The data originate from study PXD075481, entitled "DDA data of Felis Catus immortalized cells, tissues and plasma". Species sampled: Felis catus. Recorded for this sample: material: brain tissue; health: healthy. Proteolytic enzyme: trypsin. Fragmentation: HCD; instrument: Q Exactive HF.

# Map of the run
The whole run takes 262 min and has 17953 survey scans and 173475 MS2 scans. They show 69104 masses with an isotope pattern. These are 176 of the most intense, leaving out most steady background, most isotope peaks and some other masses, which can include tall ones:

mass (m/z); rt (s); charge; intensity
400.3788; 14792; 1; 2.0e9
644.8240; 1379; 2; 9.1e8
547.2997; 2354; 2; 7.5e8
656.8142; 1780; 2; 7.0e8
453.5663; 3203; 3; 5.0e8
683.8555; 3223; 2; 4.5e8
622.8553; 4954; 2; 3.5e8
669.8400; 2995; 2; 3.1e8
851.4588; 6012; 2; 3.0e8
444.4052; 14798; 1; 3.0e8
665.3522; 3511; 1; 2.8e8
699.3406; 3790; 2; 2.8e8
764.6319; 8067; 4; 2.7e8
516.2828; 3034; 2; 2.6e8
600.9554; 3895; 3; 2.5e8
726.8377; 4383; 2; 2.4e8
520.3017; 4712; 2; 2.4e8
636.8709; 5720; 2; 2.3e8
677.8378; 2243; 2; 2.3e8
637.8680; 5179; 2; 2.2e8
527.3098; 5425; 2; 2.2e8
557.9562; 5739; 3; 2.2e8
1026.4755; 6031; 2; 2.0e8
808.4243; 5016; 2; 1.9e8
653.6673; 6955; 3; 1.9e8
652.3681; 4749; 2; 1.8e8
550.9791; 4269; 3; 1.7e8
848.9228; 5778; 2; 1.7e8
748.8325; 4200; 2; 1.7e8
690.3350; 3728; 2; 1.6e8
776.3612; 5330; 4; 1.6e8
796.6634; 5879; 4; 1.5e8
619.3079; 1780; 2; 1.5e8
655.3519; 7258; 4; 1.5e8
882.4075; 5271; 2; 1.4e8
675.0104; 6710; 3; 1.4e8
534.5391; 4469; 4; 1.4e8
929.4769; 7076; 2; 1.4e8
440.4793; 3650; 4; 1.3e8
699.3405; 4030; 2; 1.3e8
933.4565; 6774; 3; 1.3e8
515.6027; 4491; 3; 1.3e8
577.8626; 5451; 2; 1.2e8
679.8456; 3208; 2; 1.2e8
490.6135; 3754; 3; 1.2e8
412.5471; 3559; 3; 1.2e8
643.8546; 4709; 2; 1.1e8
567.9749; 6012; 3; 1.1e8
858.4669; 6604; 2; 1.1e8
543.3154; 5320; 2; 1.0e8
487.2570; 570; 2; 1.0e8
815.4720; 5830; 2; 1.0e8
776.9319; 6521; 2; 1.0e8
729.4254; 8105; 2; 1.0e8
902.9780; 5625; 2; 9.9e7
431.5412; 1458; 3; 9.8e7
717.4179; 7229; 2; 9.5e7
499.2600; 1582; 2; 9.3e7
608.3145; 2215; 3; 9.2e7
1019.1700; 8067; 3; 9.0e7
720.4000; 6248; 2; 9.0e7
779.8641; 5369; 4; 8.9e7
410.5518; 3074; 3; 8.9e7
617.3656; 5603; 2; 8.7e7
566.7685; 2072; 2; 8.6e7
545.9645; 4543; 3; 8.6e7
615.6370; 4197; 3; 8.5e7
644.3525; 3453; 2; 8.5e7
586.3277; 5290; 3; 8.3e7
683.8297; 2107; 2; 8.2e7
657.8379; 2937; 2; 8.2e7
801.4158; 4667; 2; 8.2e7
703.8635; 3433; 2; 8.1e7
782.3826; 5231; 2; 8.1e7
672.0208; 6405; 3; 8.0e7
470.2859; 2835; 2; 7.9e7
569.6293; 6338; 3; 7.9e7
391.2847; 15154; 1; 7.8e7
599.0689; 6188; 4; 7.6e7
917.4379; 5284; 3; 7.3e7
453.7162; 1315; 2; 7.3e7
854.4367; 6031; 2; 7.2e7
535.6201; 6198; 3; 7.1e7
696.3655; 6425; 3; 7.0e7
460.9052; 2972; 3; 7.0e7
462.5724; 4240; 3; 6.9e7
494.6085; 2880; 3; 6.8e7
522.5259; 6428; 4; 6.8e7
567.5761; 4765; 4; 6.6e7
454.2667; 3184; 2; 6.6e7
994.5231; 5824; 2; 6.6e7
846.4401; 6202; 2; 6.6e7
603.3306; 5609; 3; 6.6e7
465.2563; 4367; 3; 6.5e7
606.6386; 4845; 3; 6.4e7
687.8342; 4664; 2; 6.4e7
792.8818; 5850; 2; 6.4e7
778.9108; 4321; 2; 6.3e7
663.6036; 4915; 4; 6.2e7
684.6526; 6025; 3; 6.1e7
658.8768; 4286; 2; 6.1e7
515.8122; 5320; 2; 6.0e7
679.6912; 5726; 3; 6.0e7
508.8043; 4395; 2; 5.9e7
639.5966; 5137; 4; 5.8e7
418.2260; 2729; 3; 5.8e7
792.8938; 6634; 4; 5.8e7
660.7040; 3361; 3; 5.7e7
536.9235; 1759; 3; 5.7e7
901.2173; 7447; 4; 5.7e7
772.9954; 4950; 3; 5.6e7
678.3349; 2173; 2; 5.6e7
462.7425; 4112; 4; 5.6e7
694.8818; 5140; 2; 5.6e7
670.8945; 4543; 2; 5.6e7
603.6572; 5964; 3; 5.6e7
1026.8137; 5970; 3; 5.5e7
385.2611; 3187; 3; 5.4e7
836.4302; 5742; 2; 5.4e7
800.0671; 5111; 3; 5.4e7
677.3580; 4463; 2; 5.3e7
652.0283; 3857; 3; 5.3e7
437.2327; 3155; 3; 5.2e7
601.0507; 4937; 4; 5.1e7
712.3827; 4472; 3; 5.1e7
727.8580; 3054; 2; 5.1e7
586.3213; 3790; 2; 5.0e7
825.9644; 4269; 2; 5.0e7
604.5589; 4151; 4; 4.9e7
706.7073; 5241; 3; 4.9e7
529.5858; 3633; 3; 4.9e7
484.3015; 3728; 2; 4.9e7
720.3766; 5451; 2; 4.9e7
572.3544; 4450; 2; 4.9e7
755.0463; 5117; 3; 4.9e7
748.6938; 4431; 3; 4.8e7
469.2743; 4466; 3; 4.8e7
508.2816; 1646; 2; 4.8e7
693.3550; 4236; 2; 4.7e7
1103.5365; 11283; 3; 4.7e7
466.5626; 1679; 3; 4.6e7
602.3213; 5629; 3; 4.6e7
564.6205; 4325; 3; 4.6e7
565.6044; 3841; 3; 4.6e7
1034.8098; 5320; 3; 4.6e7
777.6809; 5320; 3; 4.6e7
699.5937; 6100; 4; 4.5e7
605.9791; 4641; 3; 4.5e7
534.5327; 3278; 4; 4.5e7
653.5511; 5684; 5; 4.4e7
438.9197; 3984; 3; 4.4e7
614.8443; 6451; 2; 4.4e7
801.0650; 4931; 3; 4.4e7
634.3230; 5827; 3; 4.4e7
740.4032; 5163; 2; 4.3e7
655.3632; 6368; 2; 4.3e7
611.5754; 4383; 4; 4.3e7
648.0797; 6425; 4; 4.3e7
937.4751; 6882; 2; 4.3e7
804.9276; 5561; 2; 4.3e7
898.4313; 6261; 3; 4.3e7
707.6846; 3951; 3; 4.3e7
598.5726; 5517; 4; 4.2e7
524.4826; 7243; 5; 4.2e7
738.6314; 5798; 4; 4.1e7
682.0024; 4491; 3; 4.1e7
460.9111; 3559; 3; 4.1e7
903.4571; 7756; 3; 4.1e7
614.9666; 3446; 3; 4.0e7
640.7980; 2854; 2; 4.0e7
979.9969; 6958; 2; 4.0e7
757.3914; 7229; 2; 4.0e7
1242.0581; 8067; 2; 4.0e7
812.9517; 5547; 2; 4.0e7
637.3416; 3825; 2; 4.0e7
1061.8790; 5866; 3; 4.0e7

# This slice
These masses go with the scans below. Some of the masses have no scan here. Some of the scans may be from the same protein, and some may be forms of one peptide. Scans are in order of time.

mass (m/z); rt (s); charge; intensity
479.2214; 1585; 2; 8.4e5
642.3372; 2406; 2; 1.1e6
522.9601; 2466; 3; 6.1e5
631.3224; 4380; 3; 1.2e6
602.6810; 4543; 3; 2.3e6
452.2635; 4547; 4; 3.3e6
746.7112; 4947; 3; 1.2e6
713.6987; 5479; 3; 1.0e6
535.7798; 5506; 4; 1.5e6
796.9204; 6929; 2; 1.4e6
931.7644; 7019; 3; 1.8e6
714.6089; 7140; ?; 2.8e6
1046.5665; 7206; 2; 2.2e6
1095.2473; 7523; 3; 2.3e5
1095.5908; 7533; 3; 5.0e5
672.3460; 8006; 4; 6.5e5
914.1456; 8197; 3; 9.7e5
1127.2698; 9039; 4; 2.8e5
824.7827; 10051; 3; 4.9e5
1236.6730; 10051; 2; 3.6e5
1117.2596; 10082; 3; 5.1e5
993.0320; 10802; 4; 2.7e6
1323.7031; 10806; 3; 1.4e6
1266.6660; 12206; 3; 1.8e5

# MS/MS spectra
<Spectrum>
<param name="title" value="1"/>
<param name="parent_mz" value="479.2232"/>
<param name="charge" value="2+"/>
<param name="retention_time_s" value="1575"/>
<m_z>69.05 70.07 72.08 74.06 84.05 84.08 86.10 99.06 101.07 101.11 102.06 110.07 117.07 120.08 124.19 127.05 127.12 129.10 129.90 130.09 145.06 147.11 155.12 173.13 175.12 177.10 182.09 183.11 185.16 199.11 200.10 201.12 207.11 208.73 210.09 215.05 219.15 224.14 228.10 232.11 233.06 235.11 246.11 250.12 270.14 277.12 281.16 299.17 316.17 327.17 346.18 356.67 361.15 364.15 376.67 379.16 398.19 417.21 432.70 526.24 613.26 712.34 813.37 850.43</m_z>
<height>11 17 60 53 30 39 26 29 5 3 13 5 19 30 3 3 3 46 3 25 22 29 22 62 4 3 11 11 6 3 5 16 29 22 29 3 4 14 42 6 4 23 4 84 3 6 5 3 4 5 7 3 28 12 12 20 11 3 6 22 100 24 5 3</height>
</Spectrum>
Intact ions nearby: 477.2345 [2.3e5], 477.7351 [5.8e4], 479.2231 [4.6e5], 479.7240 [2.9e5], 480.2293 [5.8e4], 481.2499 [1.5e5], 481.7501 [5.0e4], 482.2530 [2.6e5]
Identified fragments: 147.11 [y1]; 250.12 [y2]; 379.16 [y3]; 526.24 [y4]; 613.26 [y5]; 712.34 [y6]; 356.67 [y6++]; 813.37 [y7]; 145.06 [b2]; 246.11 [b3]; 129.10 [y1-H2O]; 130.09 [y1-NH3]; 232.11 [y2-H2O]; 361.15 [y3-H2O]; 398.19 [y7-H2O++]; 127.05 [b2-H2O]; 228.10 [b3-H2O]; 327.17 [b4-H2O]; 117.07 [a2]; 173.13 [int(TV-CO)]; 183.11 [int(TV-H2O)]; 201.12 [int(TV)]; 207.11 [int(SF-CO)]; 215.05 [int(EC-H2O)]; 233.06 [int(EC)]; 235.11 [int(SF)]; 277.12 [int(FE)]; 364.15 [int(SFE)]; 72.08 [Imm-V]; 74.06 [Imm-T]; 84.05 [Imm-E-H2O]; 84.08 [Imm-K-NH3]; 101.11 [Imm-K]; 102.06 [Imm-E]; 120.08 [Imm-F]
Suggested sequence: GSTVSFECK
Match probability: 99%
Competing matches: -
From: Neuronal cell adhesion molecule (NRCAM, A0ABI7X4R3)

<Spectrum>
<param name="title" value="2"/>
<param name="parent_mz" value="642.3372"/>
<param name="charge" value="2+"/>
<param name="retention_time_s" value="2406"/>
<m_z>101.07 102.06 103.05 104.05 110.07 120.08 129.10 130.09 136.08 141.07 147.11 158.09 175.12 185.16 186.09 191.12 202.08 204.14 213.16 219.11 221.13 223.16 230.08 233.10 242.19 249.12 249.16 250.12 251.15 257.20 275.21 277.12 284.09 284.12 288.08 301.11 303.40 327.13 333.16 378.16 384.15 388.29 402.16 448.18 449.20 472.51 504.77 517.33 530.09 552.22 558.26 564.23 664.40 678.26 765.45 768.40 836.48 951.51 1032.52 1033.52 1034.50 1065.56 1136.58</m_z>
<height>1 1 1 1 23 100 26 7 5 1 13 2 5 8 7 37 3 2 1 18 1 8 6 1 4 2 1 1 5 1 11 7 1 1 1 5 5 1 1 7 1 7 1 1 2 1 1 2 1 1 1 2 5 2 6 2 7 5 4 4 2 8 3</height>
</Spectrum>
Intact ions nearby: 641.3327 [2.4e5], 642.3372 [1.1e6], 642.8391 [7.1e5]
Identified fragments: no ion series assigned
Suggested sequence: no peptide assigned

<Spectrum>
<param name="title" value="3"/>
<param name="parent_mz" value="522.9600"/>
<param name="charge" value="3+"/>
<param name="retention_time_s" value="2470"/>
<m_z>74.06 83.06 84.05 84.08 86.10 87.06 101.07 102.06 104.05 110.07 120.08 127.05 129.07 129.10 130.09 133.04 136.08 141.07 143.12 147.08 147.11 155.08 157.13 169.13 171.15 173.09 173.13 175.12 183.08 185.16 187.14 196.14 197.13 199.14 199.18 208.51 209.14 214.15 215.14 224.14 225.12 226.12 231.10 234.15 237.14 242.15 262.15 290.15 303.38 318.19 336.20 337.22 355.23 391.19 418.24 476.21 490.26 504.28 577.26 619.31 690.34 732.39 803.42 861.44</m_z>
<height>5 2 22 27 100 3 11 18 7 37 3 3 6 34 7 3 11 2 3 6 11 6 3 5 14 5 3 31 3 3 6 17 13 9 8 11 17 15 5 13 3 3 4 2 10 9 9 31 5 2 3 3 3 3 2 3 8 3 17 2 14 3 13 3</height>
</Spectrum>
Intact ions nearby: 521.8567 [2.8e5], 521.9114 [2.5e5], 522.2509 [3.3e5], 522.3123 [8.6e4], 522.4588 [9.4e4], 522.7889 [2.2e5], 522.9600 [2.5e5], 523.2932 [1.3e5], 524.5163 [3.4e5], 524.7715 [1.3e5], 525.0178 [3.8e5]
Identified fragments: 175.12 [y1]; 262.15 [y2]; 391.19 [y3]; 490.26 [y4]; 732.39 [y6]; 861.44 [y7]; 237.14 [b2]; 336.20 [b3]; 418.24 [b8++]; 318.19 [b3-H2O]; 209.14 [a2]; 84.05 [Imm-E-H2O]; 84.08 [Imm-K-NH3]; 86.10 [Imm-L/I]; 87.06 [Imm-N]; 102.06 [Imm-E]; 110.07 [Imm-H]
Suggested sequence: HVVLGSIENKVESR
Match probability: 99%
Competing matches: -
From: N-terminal amino-acid N(alpha)-acetyltransferase NatA (NAA10, A0ABI7VTB8)
Probably co-isolated: QLLLTADDR/2 at m/z 522.79, with 242.15 [b2]; 290.15 [y2]; 355.23 [b3]; 476.21 [y4]; 577.26 [y5]; 803.42 [y7]

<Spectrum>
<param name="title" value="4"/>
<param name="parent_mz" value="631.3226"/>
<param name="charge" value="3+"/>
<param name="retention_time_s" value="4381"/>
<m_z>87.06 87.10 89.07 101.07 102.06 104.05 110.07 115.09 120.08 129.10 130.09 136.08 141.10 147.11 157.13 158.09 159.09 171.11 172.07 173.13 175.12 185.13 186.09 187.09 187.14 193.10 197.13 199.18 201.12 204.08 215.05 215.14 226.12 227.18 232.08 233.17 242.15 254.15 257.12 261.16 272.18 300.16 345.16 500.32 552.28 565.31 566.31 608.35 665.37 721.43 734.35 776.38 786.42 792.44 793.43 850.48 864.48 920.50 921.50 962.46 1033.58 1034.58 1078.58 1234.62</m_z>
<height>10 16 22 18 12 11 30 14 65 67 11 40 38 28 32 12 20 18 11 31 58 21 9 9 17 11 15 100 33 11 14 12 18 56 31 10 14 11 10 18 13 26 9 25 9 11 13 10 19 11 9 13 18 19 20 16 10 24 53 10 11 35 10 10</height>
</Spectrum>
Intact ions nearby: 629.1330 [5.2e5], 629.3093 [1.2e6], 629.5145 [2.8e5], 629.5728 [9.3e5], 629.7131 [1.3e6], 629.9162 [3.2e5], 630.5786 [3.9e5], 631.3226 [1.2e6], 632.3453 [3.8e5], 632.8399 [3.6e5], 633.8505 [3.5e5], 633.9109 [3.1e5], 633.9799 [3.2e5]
Identified fragments: 147.11 [y1]; 500.32 [y4]; 786.42 [y7]; 1234.62 [y11]; 232.08 [b2]; 345.16 [b3]; 129.10 [y1-H2O]; 130.09 [y1-NH3]; 242.15 [y4-NH3++]; 204.08 [a2]; 87.06 [Imm-N]; 101.07 [Imm-Q]; 136.08 [Imm-Y]
Suggested sequence: AC[+57.0215]LISLGYDIGNDPQKK
Match probability: 80%
Competing matches: another sequence or form, 20%
From: Actinin alpha 1 (ACTN1, A0ABI8ADT8), if the peptide is right
Probably co-isolated: LLLGAGAVAYGVR/2 at m/z 630.38, with 175.12 [y1]; 227.18 [b2]; 565.31 [y5]; 792.44 [y8]; 920.50 [y10]; 1033.58 [y11]

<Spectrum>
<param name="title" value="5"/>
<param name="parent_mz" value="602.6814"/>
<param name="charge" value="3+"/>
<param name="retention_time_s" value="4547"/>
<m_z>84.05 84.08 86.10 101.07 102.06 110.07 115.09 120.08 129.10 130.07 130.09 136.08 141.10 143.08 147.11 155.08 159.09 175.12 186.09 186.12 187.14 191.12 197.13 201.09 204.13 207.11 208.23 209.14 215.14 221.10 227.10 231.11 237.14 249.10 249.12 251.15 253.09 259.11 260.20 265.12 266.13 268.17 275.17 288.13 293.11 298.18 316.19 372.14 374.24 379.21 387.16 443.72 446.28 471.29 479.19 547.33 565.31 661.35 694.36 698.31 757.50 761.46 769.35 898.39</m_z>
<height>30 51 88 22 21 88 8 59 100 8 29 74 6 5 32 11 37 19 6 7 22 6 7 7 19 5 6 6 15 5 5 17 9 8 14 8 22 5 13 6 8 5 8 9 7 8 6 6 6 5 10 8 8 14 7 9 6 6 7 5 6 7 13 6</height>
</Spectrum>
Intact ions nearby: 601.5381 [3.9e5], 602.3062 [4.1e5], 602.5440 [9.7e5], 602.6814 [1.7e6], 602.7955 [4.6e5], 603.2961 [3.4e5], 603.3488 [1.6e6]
Identified fragments: 147.11 [y1]; 260.20 [y2]; 446.28 [y3]; 547.33 [y4]; 761.46 [y6]; 129.10 [y1-H2O]; 130.09 [y1-NH3]; 565.31 [b10-NH3++]; 298.18 [int(TLT-H2O)]; 316.19 [int(TLT)]; 84.08 [Imm-K-NH3]; 86.10 [Imm-L/I]; 110.07 [Imm-H]; 159.09 [Imm-W]
Suggested sequence: VKHDHTLTLTITWLK
Match probability: 90%
Competing matches: -
From: Neuronal cell adhesion molecule (NRCAM, A0ABI7X4R3)

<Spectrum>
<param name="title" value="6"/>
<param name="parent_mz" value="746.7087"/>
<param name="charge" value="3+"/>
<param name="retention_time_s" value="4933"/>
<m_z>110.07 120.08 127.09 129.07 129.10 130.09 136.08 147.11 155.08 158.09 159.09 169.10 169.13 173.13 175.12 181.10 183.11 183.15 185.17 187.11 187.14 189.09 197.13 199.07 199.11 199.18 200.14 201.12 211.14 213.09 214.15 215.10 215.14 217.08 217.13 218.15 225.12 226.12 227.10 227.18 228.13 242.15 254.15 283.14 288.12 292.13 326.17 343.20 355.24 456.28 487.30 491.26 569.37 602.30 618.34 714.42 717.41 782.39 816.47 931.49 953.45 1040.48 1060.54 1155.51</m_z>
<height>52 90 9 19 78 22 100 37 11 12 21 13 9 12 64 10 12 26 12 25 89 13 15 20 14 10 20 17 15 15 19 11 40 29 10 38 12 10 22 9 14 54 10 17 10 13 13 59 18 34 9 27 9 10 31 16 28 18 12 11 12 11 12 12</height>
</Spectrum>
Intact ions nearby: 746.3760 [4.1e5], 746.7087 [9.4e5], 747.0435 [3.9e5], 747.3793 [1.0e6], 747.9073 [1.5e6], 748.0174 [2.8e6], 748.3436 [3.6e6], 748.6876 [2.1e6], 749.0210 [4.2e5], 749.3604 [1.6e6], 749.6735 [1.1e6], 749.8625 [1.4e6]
Identified fragments: 147.11 [y1]; 218.15 [y2]; 491.26 [y4]; 782.39 [y6]; 953.45 [y8]; 1040.48 [y9]; 1155.51 [y10]; 215.14 [b2]; 343.20 [b3]; 456.28 [b4]; 569.37 [b5]; 129.10 [y1-H2O]; 130.09 [y1-NH3]; 200.14 [y2-H2O]; 201.12 [y2-NH3]; 602.30 [y5-NH3]; 197.13 [b2-H2O]; 326.17 [b3-NH3]; 187.14 [a2]; 288.12 [int(SEA)]; 355.24 [int(LQI)]; 136.08 [Imm-Y]
Suggested sequence: TLQIIQVSEADSGNYQC[+57.0215]IAK
Match probability: 99%
Competing matches: -
From: Neuronal cell adhesion molecule (NRCAM, A0ABI7X4R3)

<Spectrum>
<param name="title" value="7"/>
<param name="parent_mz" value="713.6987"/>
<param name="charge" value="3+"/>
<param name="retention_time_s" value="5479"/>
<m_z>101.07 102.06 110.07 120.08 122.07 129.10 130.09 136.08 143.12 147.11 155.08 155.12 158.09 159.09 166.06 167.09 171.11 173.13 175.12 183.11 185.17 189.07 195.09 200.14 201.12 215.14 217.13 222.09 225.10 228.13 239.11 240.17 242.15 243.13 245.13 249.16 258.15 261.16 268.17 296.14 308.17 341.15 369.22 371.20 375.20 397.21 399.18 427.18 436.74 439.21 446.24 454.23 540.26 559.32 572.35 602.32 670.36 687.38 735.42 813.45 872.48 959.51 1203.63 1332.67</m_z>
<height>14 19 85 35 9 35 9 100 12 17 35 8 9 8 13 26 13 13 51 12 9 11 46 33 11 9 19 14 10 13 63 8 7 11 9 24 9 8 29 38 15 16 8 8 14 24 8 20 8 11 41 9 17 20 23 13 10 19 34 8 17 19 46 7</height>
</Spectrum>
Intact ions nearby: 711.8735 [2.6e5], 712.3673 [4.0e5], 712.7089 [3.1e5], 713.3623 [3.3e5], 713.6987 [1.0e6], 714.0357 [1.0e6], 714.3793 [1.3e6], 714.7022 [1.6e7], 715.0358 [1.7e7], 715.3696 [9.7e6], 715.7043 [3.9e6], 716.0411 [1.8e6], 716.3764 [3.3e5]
Identified fragments: 175.12 [y1]; 572.35 [y5]; 735.42 [y6]; 872.48 [y7]; 436.74 [y7++]; 959.51 [y8]; 1203.63 [y10]; 602.32 [y10++]; 1332.67 [y11]; 239.11 [b2]; 296.14 [b3]; 427.18 [b4]; 540.26 [b5]; 158.09 [y1-NH3]; 399.18 [a4]; 143.12 [int(GL-CO)]; 155.08 [int(PG)]; 167.09 [int(HG-CO)]; 171.11 [int(GL)]; 189.07 [int(GM)]; 195.09 [int(HG)]; 200.14 [int(LN-CO)]; 215.14 [int(LE-CO)]; 217.13 [int(PF-CO)]; 225.10 [int(SH)]; 228.13 [int(LN)]; 243.13 [int(LE)]; 245.13 [int(PF)]; 268.17 [int(LPG)]; 397.21 [int(PGLE)]; 439.21 [int(HGML)]; 102.06 [Imm-E]; 110.07 [Imm-H]; 120.08 [Imm-F]; 136.08 [Imm-Y]
Suggested sequence: THGMLPGLEPFSHYALNVR
Match probability: 99%
Competing matches: -
From: Neuronal cell adhesion molecule (NRCAM, A0ABI7X4R3)

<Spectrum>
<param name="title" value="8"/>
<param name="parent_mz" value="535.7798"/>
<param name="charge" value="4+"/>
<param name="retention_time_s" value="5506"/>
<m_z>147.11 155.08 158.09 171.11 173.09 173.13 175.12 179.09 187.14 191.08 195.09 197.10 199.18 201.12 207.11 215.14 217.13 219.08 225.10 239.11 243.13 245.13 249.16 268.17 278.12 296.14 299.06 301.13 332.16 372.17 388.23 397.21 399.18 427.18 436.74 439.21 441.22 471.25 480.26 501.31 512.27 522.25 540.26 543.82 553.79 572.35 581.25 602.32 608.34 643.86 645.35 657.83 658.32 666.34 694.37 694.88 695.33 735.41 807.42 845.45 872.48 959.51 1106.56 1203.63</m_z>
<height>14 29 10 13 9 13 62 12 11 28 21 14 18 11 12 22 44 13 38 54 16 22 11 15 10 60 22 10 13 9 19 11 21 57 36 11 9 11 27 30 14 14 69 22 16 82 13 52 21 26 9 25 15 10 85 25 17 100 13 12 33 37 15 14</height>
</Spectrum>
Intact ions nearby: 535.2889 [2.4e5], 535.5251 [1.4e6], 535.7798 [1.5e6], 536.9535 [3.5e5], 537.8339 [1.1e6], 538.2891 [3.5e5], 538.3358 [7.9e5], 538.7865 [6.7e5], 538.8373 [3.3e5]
Identified fragments: 175.12 [y1]; 388.23 [y3]; 501.31 [y4]; 572.35 [y5]; 735.41 [y6]; 872.48 [y7]; 436.74 [y7++]; 959.51 [y8]; 480.26 [y8++]; 553.79 [y9++]; 1203.63 [y10]; 602.32 [y10++]; 239.11 [b2]; 296.14 [b3]; 427.18 [b4]; 540.26 [b5]; 807.42 [b8]; 158.09 [y1-NH3]; 471.25 [y8-H2O++]; 657.83 [y11-H2O++]; 658.32 [y11-NH3++]; 522.25 [b5-H2O]; 399.18 [a4]; 512.27 [a5]; 155.08 [int(PG)]; 171.11 [int(GL)]; 195.09 [int(HG)]; 197.10 [int(SH-CO)]; 215.14 [int(LE-CO)]; 217.13 [int(PF-CO)]; 225.10 [int(SH)]; 243.13 [int(LE)]; 245.13 [int(PF)]; 268.17 [int(LPG)]; 301.13 [int(HY)]; 332.16 [int(PFS)]; 372.17 [int(FSH)]; 397.21 [int(PGLE)]; 439.21 [int(HGML)]
Suggested sequence: THGMLPGLEPFSHYALNVR picked at isotope +1
Match probability: 99%
Competing matches: -
From: Neuronal cell adhesion molecule (NRCAM, A0ABI7X4R3)

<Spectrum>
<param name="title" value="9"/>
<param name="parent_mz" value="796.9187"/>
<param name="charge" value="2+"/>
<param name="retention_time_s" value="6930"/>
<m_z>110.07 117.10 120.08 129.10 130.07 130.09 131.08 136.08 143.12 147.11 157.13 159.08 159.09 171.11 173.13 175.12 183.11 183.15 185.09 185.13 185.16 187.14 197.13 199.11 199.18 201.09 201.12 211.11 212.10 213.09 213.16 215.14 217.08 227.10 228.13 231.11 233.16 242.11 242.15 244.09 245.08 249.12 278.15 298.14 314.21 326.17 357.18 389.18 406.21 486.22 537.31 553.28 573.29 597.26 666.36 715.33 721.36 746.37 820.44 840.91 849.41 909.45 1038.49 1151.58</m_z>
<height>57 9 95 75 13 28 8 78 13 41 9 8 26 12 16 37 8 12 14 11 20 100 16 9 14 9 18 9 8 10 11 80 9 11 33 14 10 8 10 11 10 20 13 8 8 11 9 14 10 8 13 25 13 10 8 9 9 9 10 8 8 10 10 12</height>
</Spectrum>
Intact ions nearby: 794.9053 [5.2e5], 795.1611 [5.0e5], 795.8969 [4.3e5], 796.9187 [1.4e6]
Identified fragments: 147.11 [y1]; 278.15 [y2]; 406.21 [y3]; 553.28 [y4]; 666.36 [y5]; 909.45 [y7]; 1038.49 [y8]; 1151.58 [y9]; 215.14 [b2]; 314.21 [b3]; 129.10 [y1-H2O]; 130.09 [y1-NH3]; 197.13 [b2-H2O]; 187.14 [a2]; 357.18 [int(LEN)]; 486.22 [int(LENE)]; 120.08 [Imm-F]
Suggested sequence: TIVQLENEIFQMK
Match probability: 99%
Competing matches: -
From: Pre-mRNA-splicing factor SPF27 (BCAS2, A0ABI7Y6P6)

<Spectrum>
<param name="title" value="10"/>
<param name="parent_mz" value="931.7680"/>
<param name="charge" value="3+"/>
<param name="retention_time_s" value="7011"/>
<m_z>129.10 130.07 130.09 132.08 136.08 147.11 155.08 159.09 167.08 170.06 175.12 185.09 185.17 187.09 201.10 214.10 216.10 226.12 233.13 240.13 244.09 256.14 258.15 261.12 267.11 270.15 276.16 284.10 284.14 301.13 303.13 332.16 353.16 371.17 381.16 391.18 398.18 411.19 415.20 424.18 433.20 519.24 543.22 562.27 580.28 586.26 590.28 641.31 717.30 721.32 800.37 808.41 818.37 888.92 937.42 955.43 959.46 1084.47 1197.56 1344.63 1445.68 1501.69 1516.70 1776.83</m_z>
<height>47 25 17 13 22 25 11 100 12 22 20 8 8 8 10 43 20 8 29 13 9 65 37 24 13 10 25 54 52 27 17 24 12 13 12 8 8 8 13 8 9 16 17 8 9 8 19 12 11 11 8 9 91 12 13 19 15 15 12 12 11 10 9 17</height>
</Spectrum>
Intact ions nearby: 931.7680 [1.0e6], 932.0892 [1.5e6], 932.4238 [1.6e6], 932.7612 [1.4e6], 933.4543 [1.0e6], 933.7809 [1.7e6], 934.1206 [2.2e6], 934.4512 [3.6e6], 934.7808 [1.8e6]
Identified fragments: 147.11 [y1]; 276.16 [y2]; 391.18 [y3]; 519.24 [y5]; 590.28 [y6]; 721.32 [y7]; 818.37 [y8]; 955.43 [y9]; 1084.47 [y10]; 1197.56 [y11]; 1344.63 [y12]; 1445.68 [y13]; 1776.83 [y16]; 888.92 [y16++]; 301.13 [b2]; 398.18 [b3]; 129.10 [y1-H2O]; 130.09 [y1-NH3]; 258.15 [y2-H2O]; 187.09 [y3-H2O++]; 800.37 [y8-H2O]; 937.42 [y9-H2O]; 284.10 [b2-NH3]; 381.16 [b3-NH3]; 216.10 [int(TN)]; 233.13 [int(PY-CO)]; 244.09 [int(GAD)]; 256.14 [int(PW-CO)]; 261.12 [int(PY)]; 267.11 [int(EH)]; 284.14 [int(PW)]; 303.13 [int(STN)]; 332.16 [int(PYA)]; 353.16 [int(PWS-H2O)]; 371.17 [int(PWS)]; 543.22 [int(PMAGAD)]; 580.28 [int(PYATF)]; 586.26 [int(PWSTN)]; 717.30 [int(PWSTNM)]; 136.08 [Imm-Y]; 159.09 [Imm-W]
Suggested sequence: WNPWSTNMPYATFIEHPMAGADEK
Match probability: 99%
Competing matches: -
From: Tumor protein p63 regulated 1 like (A0ABI8AM33)

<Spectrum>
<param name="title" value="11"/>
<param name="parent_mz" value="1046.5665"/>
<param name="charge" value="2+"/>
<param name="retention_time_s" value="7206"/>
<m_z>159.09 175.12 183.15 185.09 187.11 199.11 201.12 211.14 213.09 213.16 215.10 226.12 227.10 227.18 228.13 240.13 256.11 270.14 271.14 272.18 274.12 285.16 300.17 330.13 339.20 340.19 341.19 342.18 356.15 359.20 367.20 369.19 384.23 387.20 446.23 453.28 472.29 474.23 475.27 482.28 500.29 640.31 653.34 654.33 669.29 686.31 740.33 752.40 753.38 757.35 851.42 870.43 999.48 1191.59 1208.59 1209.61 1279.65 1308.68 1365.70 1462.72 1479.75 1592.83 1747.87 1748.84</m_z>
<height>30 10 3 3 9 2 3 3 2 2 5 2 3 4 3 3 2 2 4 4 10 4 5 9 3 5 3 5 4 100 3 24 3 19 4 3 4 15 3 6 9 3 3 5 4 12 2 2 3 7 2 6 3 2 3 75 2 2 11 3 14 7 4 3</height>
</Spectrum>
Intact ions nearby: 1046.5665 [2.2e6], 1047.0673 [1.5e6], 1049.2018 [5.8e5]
Identified fragments: 175.12 [y1]; 359.20 [y3]; 474.23 [y4]; 686.31 [y6]; 757.35 [y7]; 870.43 [y8]; 999.48 [y9]; 1209.61 [y11]; 1308.68 [y12]; 1365.70 [y13]; 1479.75 [y14]; 1592.83 [y15]; 201.12 [b2]; 387.20 [b3]; 500.29 [b4]; 342.18 [y3-NH3]; 669.29 [y6-NH3]; 740.33 [y7-NH3]; 1462.72 [y14-NH3]; 369.19 [b3-H2O]; 482.28 [b4-H2O]; 472.29 [a4]; 183.15 [int(PI-CO)]; 185.09 [int(PS)]; 211.14 [int(PI)]; 213.09 [int(PD)]; 227.18 [int(LL)]; 228.13 [int(LN)]; 256.11 [int(SW-H2O)]; 271.14 [int(NGV)]; 272.18 [int(WL-CO)]; 274.12 [int(SW)]; 285.16 [int(LNG)]; 300.17 [int(WL)]; 340.19 [int(PIE)]; 384.23 [int(LNGV)]; 159.09 [Imm-W]
Suggested sequence: ISWLLNGVPIEIAPDDPSR
Match probability: 99%
Competing matches: -
From: Neuronal cell adhesion molecule (NRCAM, A0ABI7X4R3)

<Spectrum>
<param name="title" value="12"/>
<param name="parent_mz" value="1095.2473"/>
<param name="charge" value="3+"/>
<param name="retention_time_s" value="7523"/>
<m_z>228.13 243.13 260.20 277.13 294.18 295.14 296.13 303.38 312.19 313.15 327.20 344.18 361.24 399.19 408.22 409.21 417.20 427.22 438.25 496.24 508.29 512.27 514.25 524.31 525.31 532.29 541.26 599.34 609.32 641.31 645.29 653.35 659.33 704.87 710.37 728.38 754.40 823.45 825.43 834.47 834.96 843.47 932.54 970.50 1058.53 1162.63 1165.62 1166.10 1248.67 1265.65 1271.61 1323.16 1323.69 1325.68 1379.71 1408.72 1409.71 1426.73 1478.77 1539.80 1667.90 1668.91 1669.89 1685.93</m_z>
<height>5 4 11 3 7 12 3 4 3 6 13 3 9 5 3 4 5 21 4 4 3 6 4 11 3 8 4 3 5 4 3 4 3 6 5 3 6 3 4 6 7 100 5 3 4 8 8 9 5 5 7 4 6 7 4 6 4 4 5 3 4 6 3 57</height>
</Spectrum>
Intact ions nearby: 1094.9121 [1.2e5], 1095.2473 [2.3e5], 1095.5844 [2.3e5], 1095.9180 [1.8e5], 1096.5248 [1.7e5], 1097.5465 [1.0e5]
Identified fragments: 260.20 [y2]; 361.24 [y3]; 524.31 [y4]; 653.35 [y5]; 754.40 [y6]; 1248.67 [y11]; 1685.93 [y15]; 843.47 [y15++]; 1058.53 [y18++]; 1165.62 [y20++]; 1265.65 [y22++]; 1323.16 [y23++]; 1379.71 [y24++]; 1478.77 [y26++]; 327.20 [b3]; 525.31 [b5]; 1667.90 [y15-H2O]; 1668.91 [y15-NH3]; 834.47 [y15-H2O++]; 834.96 [y15-NH3++]; 243.13 [int(LE)]; 294.18 [int(PTL-H2O)]; 295.14 [int(NPT-H2O)]; 312.19 [int(PTL)]; 313.15 [int(NPT)]; 344.18 [int(TLE)]; 417.20 [int(TLDS)]; 427.22 [int(PTLD)]; 438.25 [int(PPSR)]; 514.25 [int(PTLDS)]
Suggested sequence: IVNPTLDSLTLEWDPPSRPNGILTEYTLK picked at isotope +1
Match probability: 90%
Competing matches: -
From: Neuronal cell adhesion molecule (NRCAM, A0ABI7X4R3)

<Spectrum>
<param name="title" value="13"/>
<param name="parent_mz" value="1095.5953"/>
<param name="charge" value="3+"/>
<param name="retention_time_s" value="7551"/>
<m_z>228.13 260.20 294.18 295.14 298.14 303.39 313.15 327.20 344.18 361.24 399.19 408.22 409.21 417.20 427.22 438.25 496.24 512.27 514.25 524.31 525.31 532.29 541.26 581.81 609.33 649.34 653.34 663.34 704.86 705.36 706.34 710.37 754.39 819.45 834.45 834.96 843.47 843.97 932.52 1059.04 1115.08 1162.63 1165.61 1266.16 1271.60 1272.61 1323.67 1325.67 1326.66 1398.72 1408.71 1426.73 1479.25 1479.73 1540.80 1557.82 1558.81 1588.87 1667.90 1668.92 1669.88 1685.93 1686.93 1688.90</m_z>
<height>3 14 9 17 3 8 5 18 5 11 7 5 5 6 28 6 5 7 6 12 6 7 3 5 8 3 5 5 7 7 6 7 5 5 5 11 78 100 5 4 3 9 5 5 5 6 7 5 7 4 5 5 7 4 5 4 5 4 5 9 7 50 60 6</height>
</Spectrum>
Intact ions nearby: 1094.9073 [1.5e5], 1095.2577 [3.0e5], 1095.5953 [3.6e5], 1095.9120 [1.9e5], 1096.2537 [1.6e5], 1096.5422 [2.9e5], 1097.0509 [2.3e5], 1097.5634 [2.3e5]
Identified fragments: 260.20 [y2]; 361.24 [y3]; 524.31 [y4]; 653.34 [y5]; 754.39 [y6]; 1588.87 [y14]; 1685.93 [y15]; 843.47 [y15++]; 1115.08 [y19++]; 1165.61 [y20++]; 327.20 [b3]; 525.31 [b5]; 1667.90 [y15-H2O]; 1668.92 [y15-NH3]; 834.45 [y15-H2O++]; 834.96 [y15-NH3++]; 295.14 [int(NPT-H2O)]; 313.15 [int(NPT)]; 344.18 [int(TLE)]; 417.20 [int(TLDS)]; 427.22 [int(PTLD)]; 438.25 [int(PPSR)]; 514.25 [int(PTLDS)]; 649.34 [int(PPSRPN)]; 843.97 [y15++ isotope]; 1686.93 [y15 isotope]
Suggested sequence: IVNPTLDSLTLEWDPPSRPNGILTEYTLK picked at isotope +2
Match probability: 65%
Competing matches: IVNPTLDSLTLEWDPPSRPN[+0.9840]GILTEYTLK picked at isotope +1, 25%
From: Neuronal cell adhesion molecule (NRCAM, A0ABI7X4R3)

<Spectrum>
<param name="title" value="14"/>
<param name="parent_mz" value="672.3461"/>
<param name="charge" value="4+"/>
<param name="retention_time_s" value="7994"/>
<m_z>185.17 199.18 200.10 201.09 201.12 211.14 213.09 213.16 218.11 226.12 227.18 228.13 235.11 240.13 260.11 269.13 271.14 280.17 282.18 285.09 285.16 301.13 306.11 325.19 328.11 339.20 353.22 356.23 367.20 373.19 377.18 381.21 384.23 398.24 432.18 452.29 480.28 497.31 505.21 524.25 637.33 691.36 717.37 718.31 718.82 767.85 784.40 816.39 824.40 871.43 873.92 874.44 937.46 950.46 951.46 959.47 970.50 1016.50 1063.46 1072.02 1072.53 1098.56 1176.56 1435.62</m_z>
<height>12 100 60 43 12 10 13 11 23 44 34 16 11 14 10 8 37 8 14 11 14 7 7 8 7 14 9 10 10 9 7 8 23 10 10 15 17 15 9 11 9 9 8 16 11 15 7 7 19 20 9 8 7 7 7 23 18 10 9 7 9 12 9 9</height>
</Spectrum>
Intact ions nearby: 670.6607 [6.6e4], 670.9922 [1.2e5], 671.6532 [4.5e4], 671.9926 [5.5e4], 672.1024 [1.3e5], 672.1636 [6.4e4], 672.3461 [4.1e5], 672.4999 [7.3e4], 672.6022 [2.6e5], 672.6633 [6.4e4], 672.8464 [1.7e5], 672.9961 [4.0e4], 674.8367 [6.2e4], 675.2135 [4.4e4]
Identified fragments: no ion series assigned
Suggested sequence: not identified

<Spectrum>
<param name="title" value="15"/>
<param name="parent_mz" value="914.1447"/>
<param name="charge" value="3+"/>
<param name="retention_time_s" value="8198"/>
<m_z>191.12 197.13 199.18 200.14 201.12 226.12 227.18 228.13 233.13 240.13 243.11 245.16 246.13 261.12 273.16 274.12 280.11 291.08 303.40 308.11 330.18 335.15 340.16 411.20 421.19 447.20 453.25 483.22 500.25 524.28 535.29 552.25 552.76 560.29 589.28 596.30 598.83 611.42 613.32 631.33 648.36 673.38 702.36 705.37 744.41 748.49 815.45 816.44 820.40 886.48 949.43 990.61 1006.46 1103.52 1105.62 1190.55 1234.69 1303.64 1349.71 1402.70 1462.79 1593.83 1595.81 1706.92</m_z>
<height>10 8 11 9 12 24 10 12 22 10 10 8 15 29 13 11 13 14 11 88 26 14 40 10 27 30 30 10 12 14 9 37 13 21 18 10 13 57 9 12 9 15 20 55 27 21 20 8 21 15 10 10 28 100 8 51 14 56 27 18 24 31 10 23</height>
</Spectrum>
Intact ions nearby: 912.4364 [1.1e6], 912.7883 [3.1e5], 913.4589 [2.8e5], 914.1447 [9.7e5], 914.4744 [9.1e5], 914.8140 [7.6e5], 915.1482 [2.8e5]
Identified fragments: 335.15 [y2]; 648.36 [y5]; 705.37 [y6]; 820.40 [y7]; 949.43 [y8]; 1006.46 [y9]; 1103.52 [y10]; 1190.55 [y11]; 1303.64 [y12]; 1402.70 [y13]; 240.13 [b3]; 589.28 [b5]; 702.36 [b6]; 815.45 [b7]; 886.48 [b8]; 631.33 [y5-NH3]; 340.16 [int(PQN)]; 411.20 [int(APQN)]; 447.20 [int(PYW)]; 453.25 [int(PQNL)]; 560.29 [int(PYWI)]; 744.41 [int(PYWILA)]
Suggested sequence: AAPYWILAPQNLVLSPGEDGSLIC[+57.0215]R
Match probability: 99%
Competing matches: -
From: Neuronal cell adhesion molecule (NRCAM, A0ABI7X4R3)

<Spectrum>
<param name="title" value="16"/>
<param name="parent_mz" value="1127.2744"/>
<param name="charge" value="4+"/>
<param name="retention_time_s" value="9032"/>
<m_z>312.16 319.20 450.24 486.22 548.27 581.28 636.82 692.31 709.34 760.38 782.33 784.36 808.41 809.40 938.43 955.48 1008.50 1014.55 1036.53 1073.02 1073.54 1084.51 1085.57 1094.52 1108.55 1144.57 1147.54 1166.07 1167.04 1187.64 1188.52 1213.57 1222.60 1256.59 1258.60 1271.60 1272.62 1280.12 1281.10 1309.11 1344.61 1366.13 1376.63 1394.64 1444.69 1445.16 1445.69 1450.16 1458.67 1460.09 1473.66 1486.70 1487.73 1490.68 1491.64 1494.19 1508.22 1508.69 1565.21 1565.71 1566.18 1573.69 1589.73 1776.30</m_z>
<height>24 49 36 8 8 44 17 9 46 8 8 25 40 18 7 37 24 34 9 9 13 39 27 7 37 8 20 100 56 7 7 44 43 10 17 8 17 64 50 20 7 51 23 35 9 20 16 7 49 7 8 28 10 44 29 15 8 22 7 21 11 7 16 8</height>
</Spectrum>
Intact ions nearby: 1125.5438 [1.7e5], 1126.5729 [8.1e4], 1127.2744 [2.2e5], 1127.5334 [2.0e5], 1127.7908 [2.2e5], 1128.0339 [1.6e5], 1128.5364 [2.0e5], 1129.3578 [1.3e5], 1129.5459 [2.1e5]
Identified fragments: no ion series assigned
Suggested sequence: unknown

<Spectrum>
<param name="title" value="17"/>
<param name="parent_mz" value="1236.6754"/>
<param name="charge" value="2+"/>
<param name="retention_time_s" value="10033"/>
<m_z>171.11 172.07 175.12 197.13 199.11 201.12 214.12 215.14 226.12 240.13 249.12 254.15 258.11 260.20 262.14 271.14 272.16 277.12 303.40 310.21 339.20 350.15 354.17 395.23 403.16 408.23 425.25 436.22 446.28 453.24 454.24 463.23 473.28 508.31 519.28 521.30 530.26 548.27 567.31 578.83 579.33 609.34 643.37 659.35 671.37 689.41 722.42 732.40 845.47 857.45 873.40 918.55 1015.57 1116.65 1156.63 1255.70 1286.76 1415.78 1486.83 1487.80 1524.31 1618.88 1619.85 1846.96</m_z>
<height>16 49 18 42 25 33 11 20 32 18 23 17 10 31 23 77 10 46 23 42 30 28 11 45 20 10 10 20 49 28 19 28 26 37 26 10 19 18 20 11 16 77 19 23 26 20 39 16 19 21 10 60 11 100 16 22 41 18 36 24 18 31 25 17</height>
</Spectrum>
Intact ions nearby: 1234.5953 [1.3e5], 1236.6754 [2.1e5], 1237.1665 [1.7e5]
Identified fragments: 260.20 [y2]; 446.28 [y3]; 609.34 [y4]; 722.42 [y5]; 918.55 [y7]; 1116.65 [y9]; 1286.76 [y11]; 1415.78 [y12]; 1486.83 [y13]; 172.07 [b2]; 271.14 [b3]; 453.24 [b5-H2O]; 454.24 [b5-NH3]; 567.31 [b6-NH3]; 1846.96 [b18-NH3]; 258.11 [int(AEG)]; 310.21 [int(PVI)]; 395.23 [int(PTPV)]; 403.16 [int(LEC[+57.0215])]; 463.23 [int(IYW)]; 473.28 [int(PVIY)]; 508.31 [int(PTPVI)]; 659.35 [int(PVIYW)]
Suggested sequence: GNVLSLEC[+57.0215]IAEGLPTPVIYWIK
Match probability: 99%
Competing matches: -
From: Neuronal cell adhesion molecule (NRCAM, A0ABI7X4R3)

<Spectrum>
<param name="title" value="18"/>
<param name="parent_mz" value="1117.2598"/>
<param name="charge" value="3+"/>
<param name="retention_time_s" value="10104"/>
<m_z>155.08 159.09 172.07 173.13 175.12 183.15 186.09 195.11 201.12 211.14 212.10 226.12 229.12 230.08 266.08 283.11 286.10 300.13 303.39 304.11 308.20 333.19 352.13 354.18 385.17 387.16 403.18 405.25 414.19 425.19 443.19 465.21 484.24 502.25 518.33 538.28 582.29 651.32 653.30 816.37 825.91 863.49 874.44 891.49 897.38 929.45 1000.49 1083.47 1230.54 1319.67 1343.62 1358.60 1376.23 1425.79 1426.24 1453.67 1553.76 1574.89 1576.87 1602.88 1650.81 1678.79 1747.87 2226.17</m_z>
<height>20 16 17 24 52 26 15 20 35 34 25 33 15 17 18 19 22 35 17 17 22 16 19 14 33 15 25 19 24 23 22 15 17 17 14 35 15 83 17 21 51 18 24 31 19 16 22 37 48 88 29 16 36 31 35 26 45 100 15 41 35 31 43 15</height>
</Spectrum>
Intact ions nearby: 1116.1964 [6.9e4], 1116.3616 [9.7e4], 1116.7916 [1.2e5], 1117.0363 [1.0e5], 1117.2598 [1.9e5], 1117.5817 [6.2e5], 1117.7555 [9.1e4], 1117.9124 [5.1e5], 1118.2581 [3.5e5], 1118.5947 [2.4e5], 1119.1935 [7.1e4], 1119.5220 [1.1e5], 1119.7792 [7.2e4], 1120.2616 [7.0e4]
Identified fragments: 175.12 [y1]; 651.32 [y5]; 897.38 [y7]; 1083.47 [y8]; 1230.54 [y9]; 1343.62 [y10]; 1553.76 [y12]; 1650.81 [y13]; 825.91 [y13++]; 1747.87 [y14]; 874.44 [y14++]; 1376.23 [y23++]; 172.07 [b2]; 300.13 [b3]; 387.16 [b4]; 1602.88 [b15]; 283.11 [b3-NH3]; 582.29 [b6-NH3]; 1574.89 [a15]; 173.13 [int(SL-CO)]; 183.15 [int(LP-CO)]; 186.09 [int(GQ)]; 195.11 [int(PP)]; 201.12 [int(SL)]; 211.14 [int(LP)]; 230.08 [int(DN)]; 308.20 [int(PPL)]; 405.25 [int(LPPP)]; 414.19 [int(PC[+57.0215]R)]; 518.33 [int(PPPII)]; 159.09 [Imm-W]
Suggested sequence: NGQSLVLPC[+57.0215]RPPLGLPPPIIFWMDNSFQR
Match probability: 98%
Competing matches: -
From: Neuronal cell adhesion molecule (NRCAM, A0ABI7X4R3)

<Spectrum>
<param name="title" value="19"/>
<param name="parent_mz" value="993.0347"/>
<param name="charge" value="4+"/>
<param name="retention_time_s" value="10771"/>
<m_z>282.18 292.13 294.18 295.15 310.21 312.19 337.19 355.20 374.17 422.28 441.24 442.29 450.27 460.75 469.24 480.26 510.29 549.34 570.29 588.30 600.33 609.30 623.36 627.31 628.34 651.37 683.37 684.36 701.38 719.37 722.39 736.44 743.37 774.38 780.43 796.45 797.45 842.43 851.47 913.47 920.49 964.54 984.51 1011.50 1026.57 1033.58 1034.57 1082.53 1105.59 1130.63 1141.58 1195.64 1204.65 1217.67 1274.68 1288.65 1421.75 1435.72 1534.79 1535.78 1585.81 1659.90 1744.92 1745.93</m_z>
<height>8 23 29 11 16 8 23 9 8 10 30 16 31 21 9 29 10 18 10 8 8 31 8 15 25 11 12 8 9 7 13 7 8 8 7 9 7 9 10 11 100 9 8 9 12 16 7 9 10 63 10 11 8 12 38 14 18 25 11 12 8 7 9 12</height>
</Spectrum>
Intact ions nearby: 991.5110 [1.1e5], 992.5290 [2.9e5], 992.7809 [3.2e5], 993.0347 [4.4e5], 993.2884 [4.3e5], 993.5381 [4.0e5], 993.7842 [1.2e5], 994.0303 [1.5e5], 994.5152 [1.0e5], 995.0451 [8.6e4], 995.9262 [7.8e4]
Identified fragments: 294.18 [y2]; 480.26 [y3]; 609.30 [y4]; 722.39 [y5]; 920.49 [y7]; 460.75 [y7++]; 1033.58 [y8]; 1130.63 [y9]; 1217.67 [y10]; 1274.68 [y11]; 1421.75 [y12]; 600.33 [b6]; 701.38 [b7]; 1105.59 [b10]; 1204.65 [b11]; 310.21 [b3-H2O]; 683.37 [b7-H2O]; 684.36 [b7-NH3]; 796.45 [b8-H2O]; 797.45 [b8-NH3]; 282.18 [int(PAL)]; 292.13 [int(YQ)]; 295.15 [int(FF)]; 312.19 [int(LPT)]; 355.20 [int(GSPL)]; 374.17 [int(TSAN)]; 441.24 [int(PTIE)]; 627.31 [int(PTIEW)]; 651.37 [int(PLPTIE)]; 774.38 [int(PTIEWF)]
Suggested sequence: ILTSANTLYQVIANRPALLDC[+57.0215]AFFGSPLPTIEWFK picked at isotope +2
Match probability: 65%
Competing matches: ILTSANTLYQVIAN[+0.9840]RPALLDC[+57.0215]AFFGSPLPTIEWFK picked at isotope +1, 20%
From: Neuronal cell adhesion molecule (NRCAM, A0ABI7X4R3)

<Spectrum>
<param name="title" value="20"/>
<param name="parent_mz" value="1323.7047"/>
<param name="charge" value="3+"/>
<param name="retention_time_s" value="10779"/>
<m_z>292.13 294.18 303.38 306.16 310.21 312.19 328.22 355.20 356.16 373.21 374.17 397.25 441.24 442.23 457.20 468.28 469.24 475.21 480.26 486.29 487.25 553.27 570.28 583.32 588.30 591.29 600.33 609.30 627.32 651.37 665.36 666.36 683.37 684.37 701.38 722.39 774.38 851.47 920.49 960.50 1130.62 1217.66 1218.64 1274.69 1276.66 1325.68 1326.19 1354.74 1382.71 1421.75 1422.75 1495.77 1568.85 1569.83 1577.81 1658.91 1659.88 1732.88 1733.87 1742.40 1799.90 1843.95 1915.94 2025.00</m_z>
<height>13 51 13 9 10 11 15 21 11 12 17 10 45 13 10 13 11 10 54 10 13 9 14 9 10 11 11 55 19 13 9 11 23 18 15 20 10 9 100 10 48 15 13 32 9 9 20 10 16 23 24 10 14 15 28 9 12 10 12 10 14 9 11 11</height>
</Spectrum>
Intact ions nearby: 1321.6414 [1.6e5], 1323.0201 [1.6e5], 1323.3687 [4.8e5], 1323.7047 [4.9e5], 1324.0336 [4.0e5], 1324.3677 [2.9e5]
Identified fragments: 294.18 [y2]; 480.26 [y3]; 609.30 [y4]; 722.39 [y5]; 920.49 [y7]; 1130.62 [y9]; 1217.66 [y10]; 1274.69 [y11]; 1421.75 [y12]; 1799.90 [y15]; 1326.19 [y23++]; 1382.71 [y24++]; 1577.81 [y27++]; 328.22 [b3]; 486.29 [b5]; 600.33 [b6]; 701.38 [b7]; 1659.88 [b15]; 591.29 [y4-H2O]; 1732.88 [y30-H2O++]; 310.21 [b3-H2O]; 397.25 [b4-H2O]; 468.28 [b5-H2O]; 583.32 [b6-NH3]; 683.37 [b7-H2O]; 684.37 [b7-NH3]; 960.50 [b9-NH3]; 292.13 [int(YQ)]; 312.19 [int(LPT)]; 355.20 [int(GSPL)]; 373.21 [int(LTSA)]; 374.17 [int(TSAN)]; 441.24 [int(PTIE)]; 627.32 [int(PTIEW)]; 651.37 [int(PLPTIE)]; 774.38 [int(PTIEWF)]; 1422.75 [y12 isotope]
Suggested sequence: ILTSANTLYQVIAN[+0.9840]RPALLDC[+57.0215]AFFGSPLPTIEWFK picked at isotope +1
Match probability: 60%
Competing matches: ILTSANTLYQVIANRPALLDC[+57.0215]AFFGSPLPTIEWFK picked at isotope +2, 20%; another sequence or form, 20%
From: Neuronal cell adhesion molecule (NRCAM, A0ABI7X4R3)

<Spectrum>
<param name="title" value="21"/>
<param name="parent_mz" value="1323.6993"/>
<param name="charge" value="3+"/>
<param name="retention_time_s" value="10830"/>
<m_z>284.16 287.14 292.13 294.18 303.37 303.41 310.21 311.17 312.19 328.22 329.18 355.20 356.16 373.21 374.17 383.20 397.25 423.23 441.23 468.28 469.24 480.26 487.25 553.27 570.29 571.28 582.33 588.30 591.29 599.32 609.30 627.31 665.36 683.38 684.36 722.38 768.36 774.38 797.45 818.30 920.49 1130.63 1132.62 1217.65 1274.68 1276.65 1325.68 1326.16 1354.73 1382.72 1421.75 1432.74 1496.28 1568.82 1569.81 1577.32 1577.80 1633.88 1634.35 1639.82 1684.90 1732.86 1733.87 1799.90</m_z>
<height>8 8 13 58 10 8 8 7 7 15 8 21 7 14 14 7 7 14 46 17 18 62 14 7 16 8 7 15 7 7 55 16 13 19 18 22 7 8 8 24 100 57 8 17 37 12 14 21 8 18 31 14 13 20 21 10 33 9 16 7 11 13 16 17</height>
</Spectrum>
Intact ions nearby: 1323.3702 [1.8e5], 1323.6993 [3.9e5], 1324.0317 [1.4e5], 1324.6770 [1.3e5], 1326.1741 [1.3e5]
Identified fragments: 294.18 [y2]; 480.26 [y3]; 609.30 [y4]; 722.38 [y5]; 920.49 [y7]; 1130.63 [y9]; 1217.65 [y10]; 1274.68 [y11]; 1421.75 [y12]; 1568.82 [y13]; 1799.90 [y15]; 1326.16 [y23++]; 1382.72 [y24++]; 1496.28 [y26++]; 1577.80 [y27++]; 1634.35 [y28++]; 1684.90 [y29++]; 328.22 [b3]; 591.29 [y4-H2O]; 310.21 [b3-H2O]; 397.25 [b4-H2O]; 468.28 [b5-H2O]; 582.33 [b6-H2O]; 683.38 [b7-H2O]; 684.36 [b7-NH3]; 797.45 [b8-NH3]; 287.14 [int(ANT)]; 292.13 [int(YQ)]; 311.17 [int(NTL-H2O)]; 312.19 [int(LPT)]; 329.18 [int(NTL)]; 355.20 [int(GSPL)]; 373.21 [int(LTSA)]; 374.17 [int(TSAN)]; 441.23 [int(PTIE)]; 627.31 [int(PTIEW)]; 774.38 [int(PTIEWF)]
Suggested sequence: ILTSANTLYQVIAN[+0.9840]RPALLDC[+57.0215]AFFGSPLPTIEWFK picked at isotope +1
Match probability: 85%
Competing matches: another sequence or form, 15%
From: Neuronal cell adhesion molecule (NRCAM, A0ABI7X4R3)

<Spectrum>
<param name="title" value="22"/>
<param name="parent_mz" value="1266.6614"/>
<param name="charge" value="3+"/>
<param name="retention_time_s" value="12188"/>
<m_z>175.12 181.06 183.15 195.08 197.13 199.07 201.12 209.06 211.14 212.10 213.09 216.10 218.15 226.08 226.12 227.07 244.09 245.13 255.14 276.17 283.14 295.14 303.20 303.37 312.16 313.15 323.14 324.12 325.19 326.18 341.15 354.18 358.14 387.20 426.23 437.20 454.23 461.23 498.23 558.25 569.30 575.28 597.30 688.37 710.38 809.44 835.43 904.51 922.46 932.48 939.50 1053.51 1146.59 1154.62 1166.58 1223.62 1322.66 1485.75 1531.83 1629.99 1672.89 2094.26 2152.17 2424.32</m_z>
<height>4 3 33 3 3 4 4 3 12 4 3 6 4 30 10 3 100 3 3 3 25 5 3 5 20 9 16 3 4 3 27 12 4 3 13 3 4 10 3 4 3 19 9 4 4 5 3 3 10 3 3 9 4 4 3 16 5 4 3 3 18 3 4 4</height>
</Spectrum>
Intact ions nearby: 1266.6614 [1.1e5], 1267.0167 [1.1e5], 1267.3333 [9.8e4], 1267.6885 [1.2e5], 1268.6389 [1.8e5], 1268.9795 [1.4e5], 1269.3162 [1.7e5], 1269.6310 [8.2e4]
Identified fragments: 218.15 [y2]; 461.23 [y4]; 575.28 [y5]; 688.37 [y6]; 835.43 [y7]; 922.46 [y8]; 1053.51 [y9]; 1166.58 [y10]; 1223.62 [y11]; 1322.66 [y12]; 1485.75 [y13]; 2152.17 [y19]; 1154.62 [y20++]; 1531.83 [y28++]; 1672.89 [y31++]; 244.09 [b2]; 341.15 [b3]; 454.23 [b4]; 201.12 [y2-NH3]; 558.25 [y5-NH3]; 226.08 [b2-H2O]; 227.07 [b2-NH3]; 323.14 [b3-H2O]; 324.12 [b3-NH3]; 437.20 [b4-NH3]; 1146.59 [b12-NH3]; 216.10 [a2]; 313.15 [a3]; 426.23 [a4]; 183.15 [int(PL-CO)]; 211.14 [int(PL)]; 212.10 [int(NP)]; 283.14 [int(PGQ)]; 325.19 [int(NPL)]; 354.18 [int(PGQA)]; 358.14 [int(NNE)]; 498.23 [int(PGQASG)]
Suggested sequence: ENPLPGQASGVLVLDRPLLIETYVGLMSFINNEAK
Match probability: 99%
Competing matches: -
From: Tumor protein p63 regulated 1 like (A0ABI8AM33)

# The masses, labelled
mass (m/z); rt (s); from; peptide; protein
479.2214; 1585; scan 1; GSTVSFECK; NRCAM
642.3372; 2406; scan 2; unknown; -
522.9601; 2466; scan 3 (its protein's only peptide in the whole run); HVVLGSIENKVESR; NAA10 (rests on one peptide)
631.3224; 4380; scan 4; AC[+57.0215]LISLGYDIGNDPQKK (uncertain); ACTN1, if the peptide is right
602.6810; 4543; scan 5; VKHDHTLTLTITWLK; NRCAM
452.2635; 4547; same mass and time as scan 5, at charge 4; VKHDHTLTLTITWLK; NRCAM
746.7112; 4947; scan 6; TLQIIQVSEADSGNYQC[+57.0215]IAK; NRCAM
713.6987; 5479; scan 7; THGMLPGLEPFSHYALNVR; NRCAM
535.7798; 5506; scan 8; THGMLPGLEPFSHYALNVR picked at isotope +1; NRCAM
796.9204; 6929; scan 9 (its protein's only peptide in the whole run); TIVQLENEIFQMK; BCAS2 (rests on one peptide)
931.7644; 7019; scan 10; WNPWSTNMPYATFIEHPMAGADEK; Tumor protein p63 regulated 1 like (A0ABI8AM33)
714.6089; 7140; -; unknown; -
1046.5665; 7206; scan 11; ISWLLNGVPIEIAPDDPSR; NRCAM
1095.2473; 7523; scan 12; IVNPTLDSLTLEWDPPSRPNGILTEYTLK picked at isotope +1; NRCAM
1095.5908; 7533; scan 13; IVNPTLDSLTLEWDPPSRPNGILTEYTLK picked at isotope +2 (uncertain); NRCAM
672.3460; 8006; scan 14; unknown; -
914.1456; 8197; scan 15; AAPYWILAPQNLVLSPGEDGSLIC[+57.0215]R; NRCAM
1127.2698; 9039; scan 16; unknown; -
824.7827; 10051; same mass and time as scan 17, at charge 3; GNVLSLEC[+57.0215]IAEGLPTPVIYWIK; NRCAM
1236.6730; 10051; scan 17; GNVLSLEC[+57.0215]IAEGLPTPVIYWIK; NRCAM
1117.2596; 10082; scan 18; NGQSLVLPC[+57.0215]RPPLGLPPPIIFWMDNSFQR; NRCAM
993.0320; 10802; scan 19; ILTSANTLYQVIANRPALLDC[+57.0215]AFFGSPLPTIEWFK picked at isotope +2 (uncertain); NRCAM
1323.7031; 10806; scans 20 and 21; ILTSANTLYQVIAN[+0.9840]RPALLDC[+57.0215]AFFGSPLPTIEWFK picked at isotope +1; NRCAM
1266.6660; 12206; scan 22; ENPLPGQASGVLVLDRPLLIETYVGLMSFINNEAK; Tumor protein p63 regulated 1 like (A0ABI8AM33)

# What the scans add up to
- Scans 1, 5, 6, 7, 8, 11, 12, 13, 15, 17, 18, 19, 20 and 21: 10 peptides of Neuronal cell adhesion molecule (NRCAM, A0ABI7X4R3). These scans cover residues 159-187, 285-306, 324-343, 359-383, 392-410, 456-490, 560-583, 912-930 and 961-989 of its 1216 residues.
- Scans 10 and 22: 2 peptides of Tumor protein p63 regulated 1 like (A0ABI8AM33). These scans cover residues 302-325 and 349-383 of its 395 residues.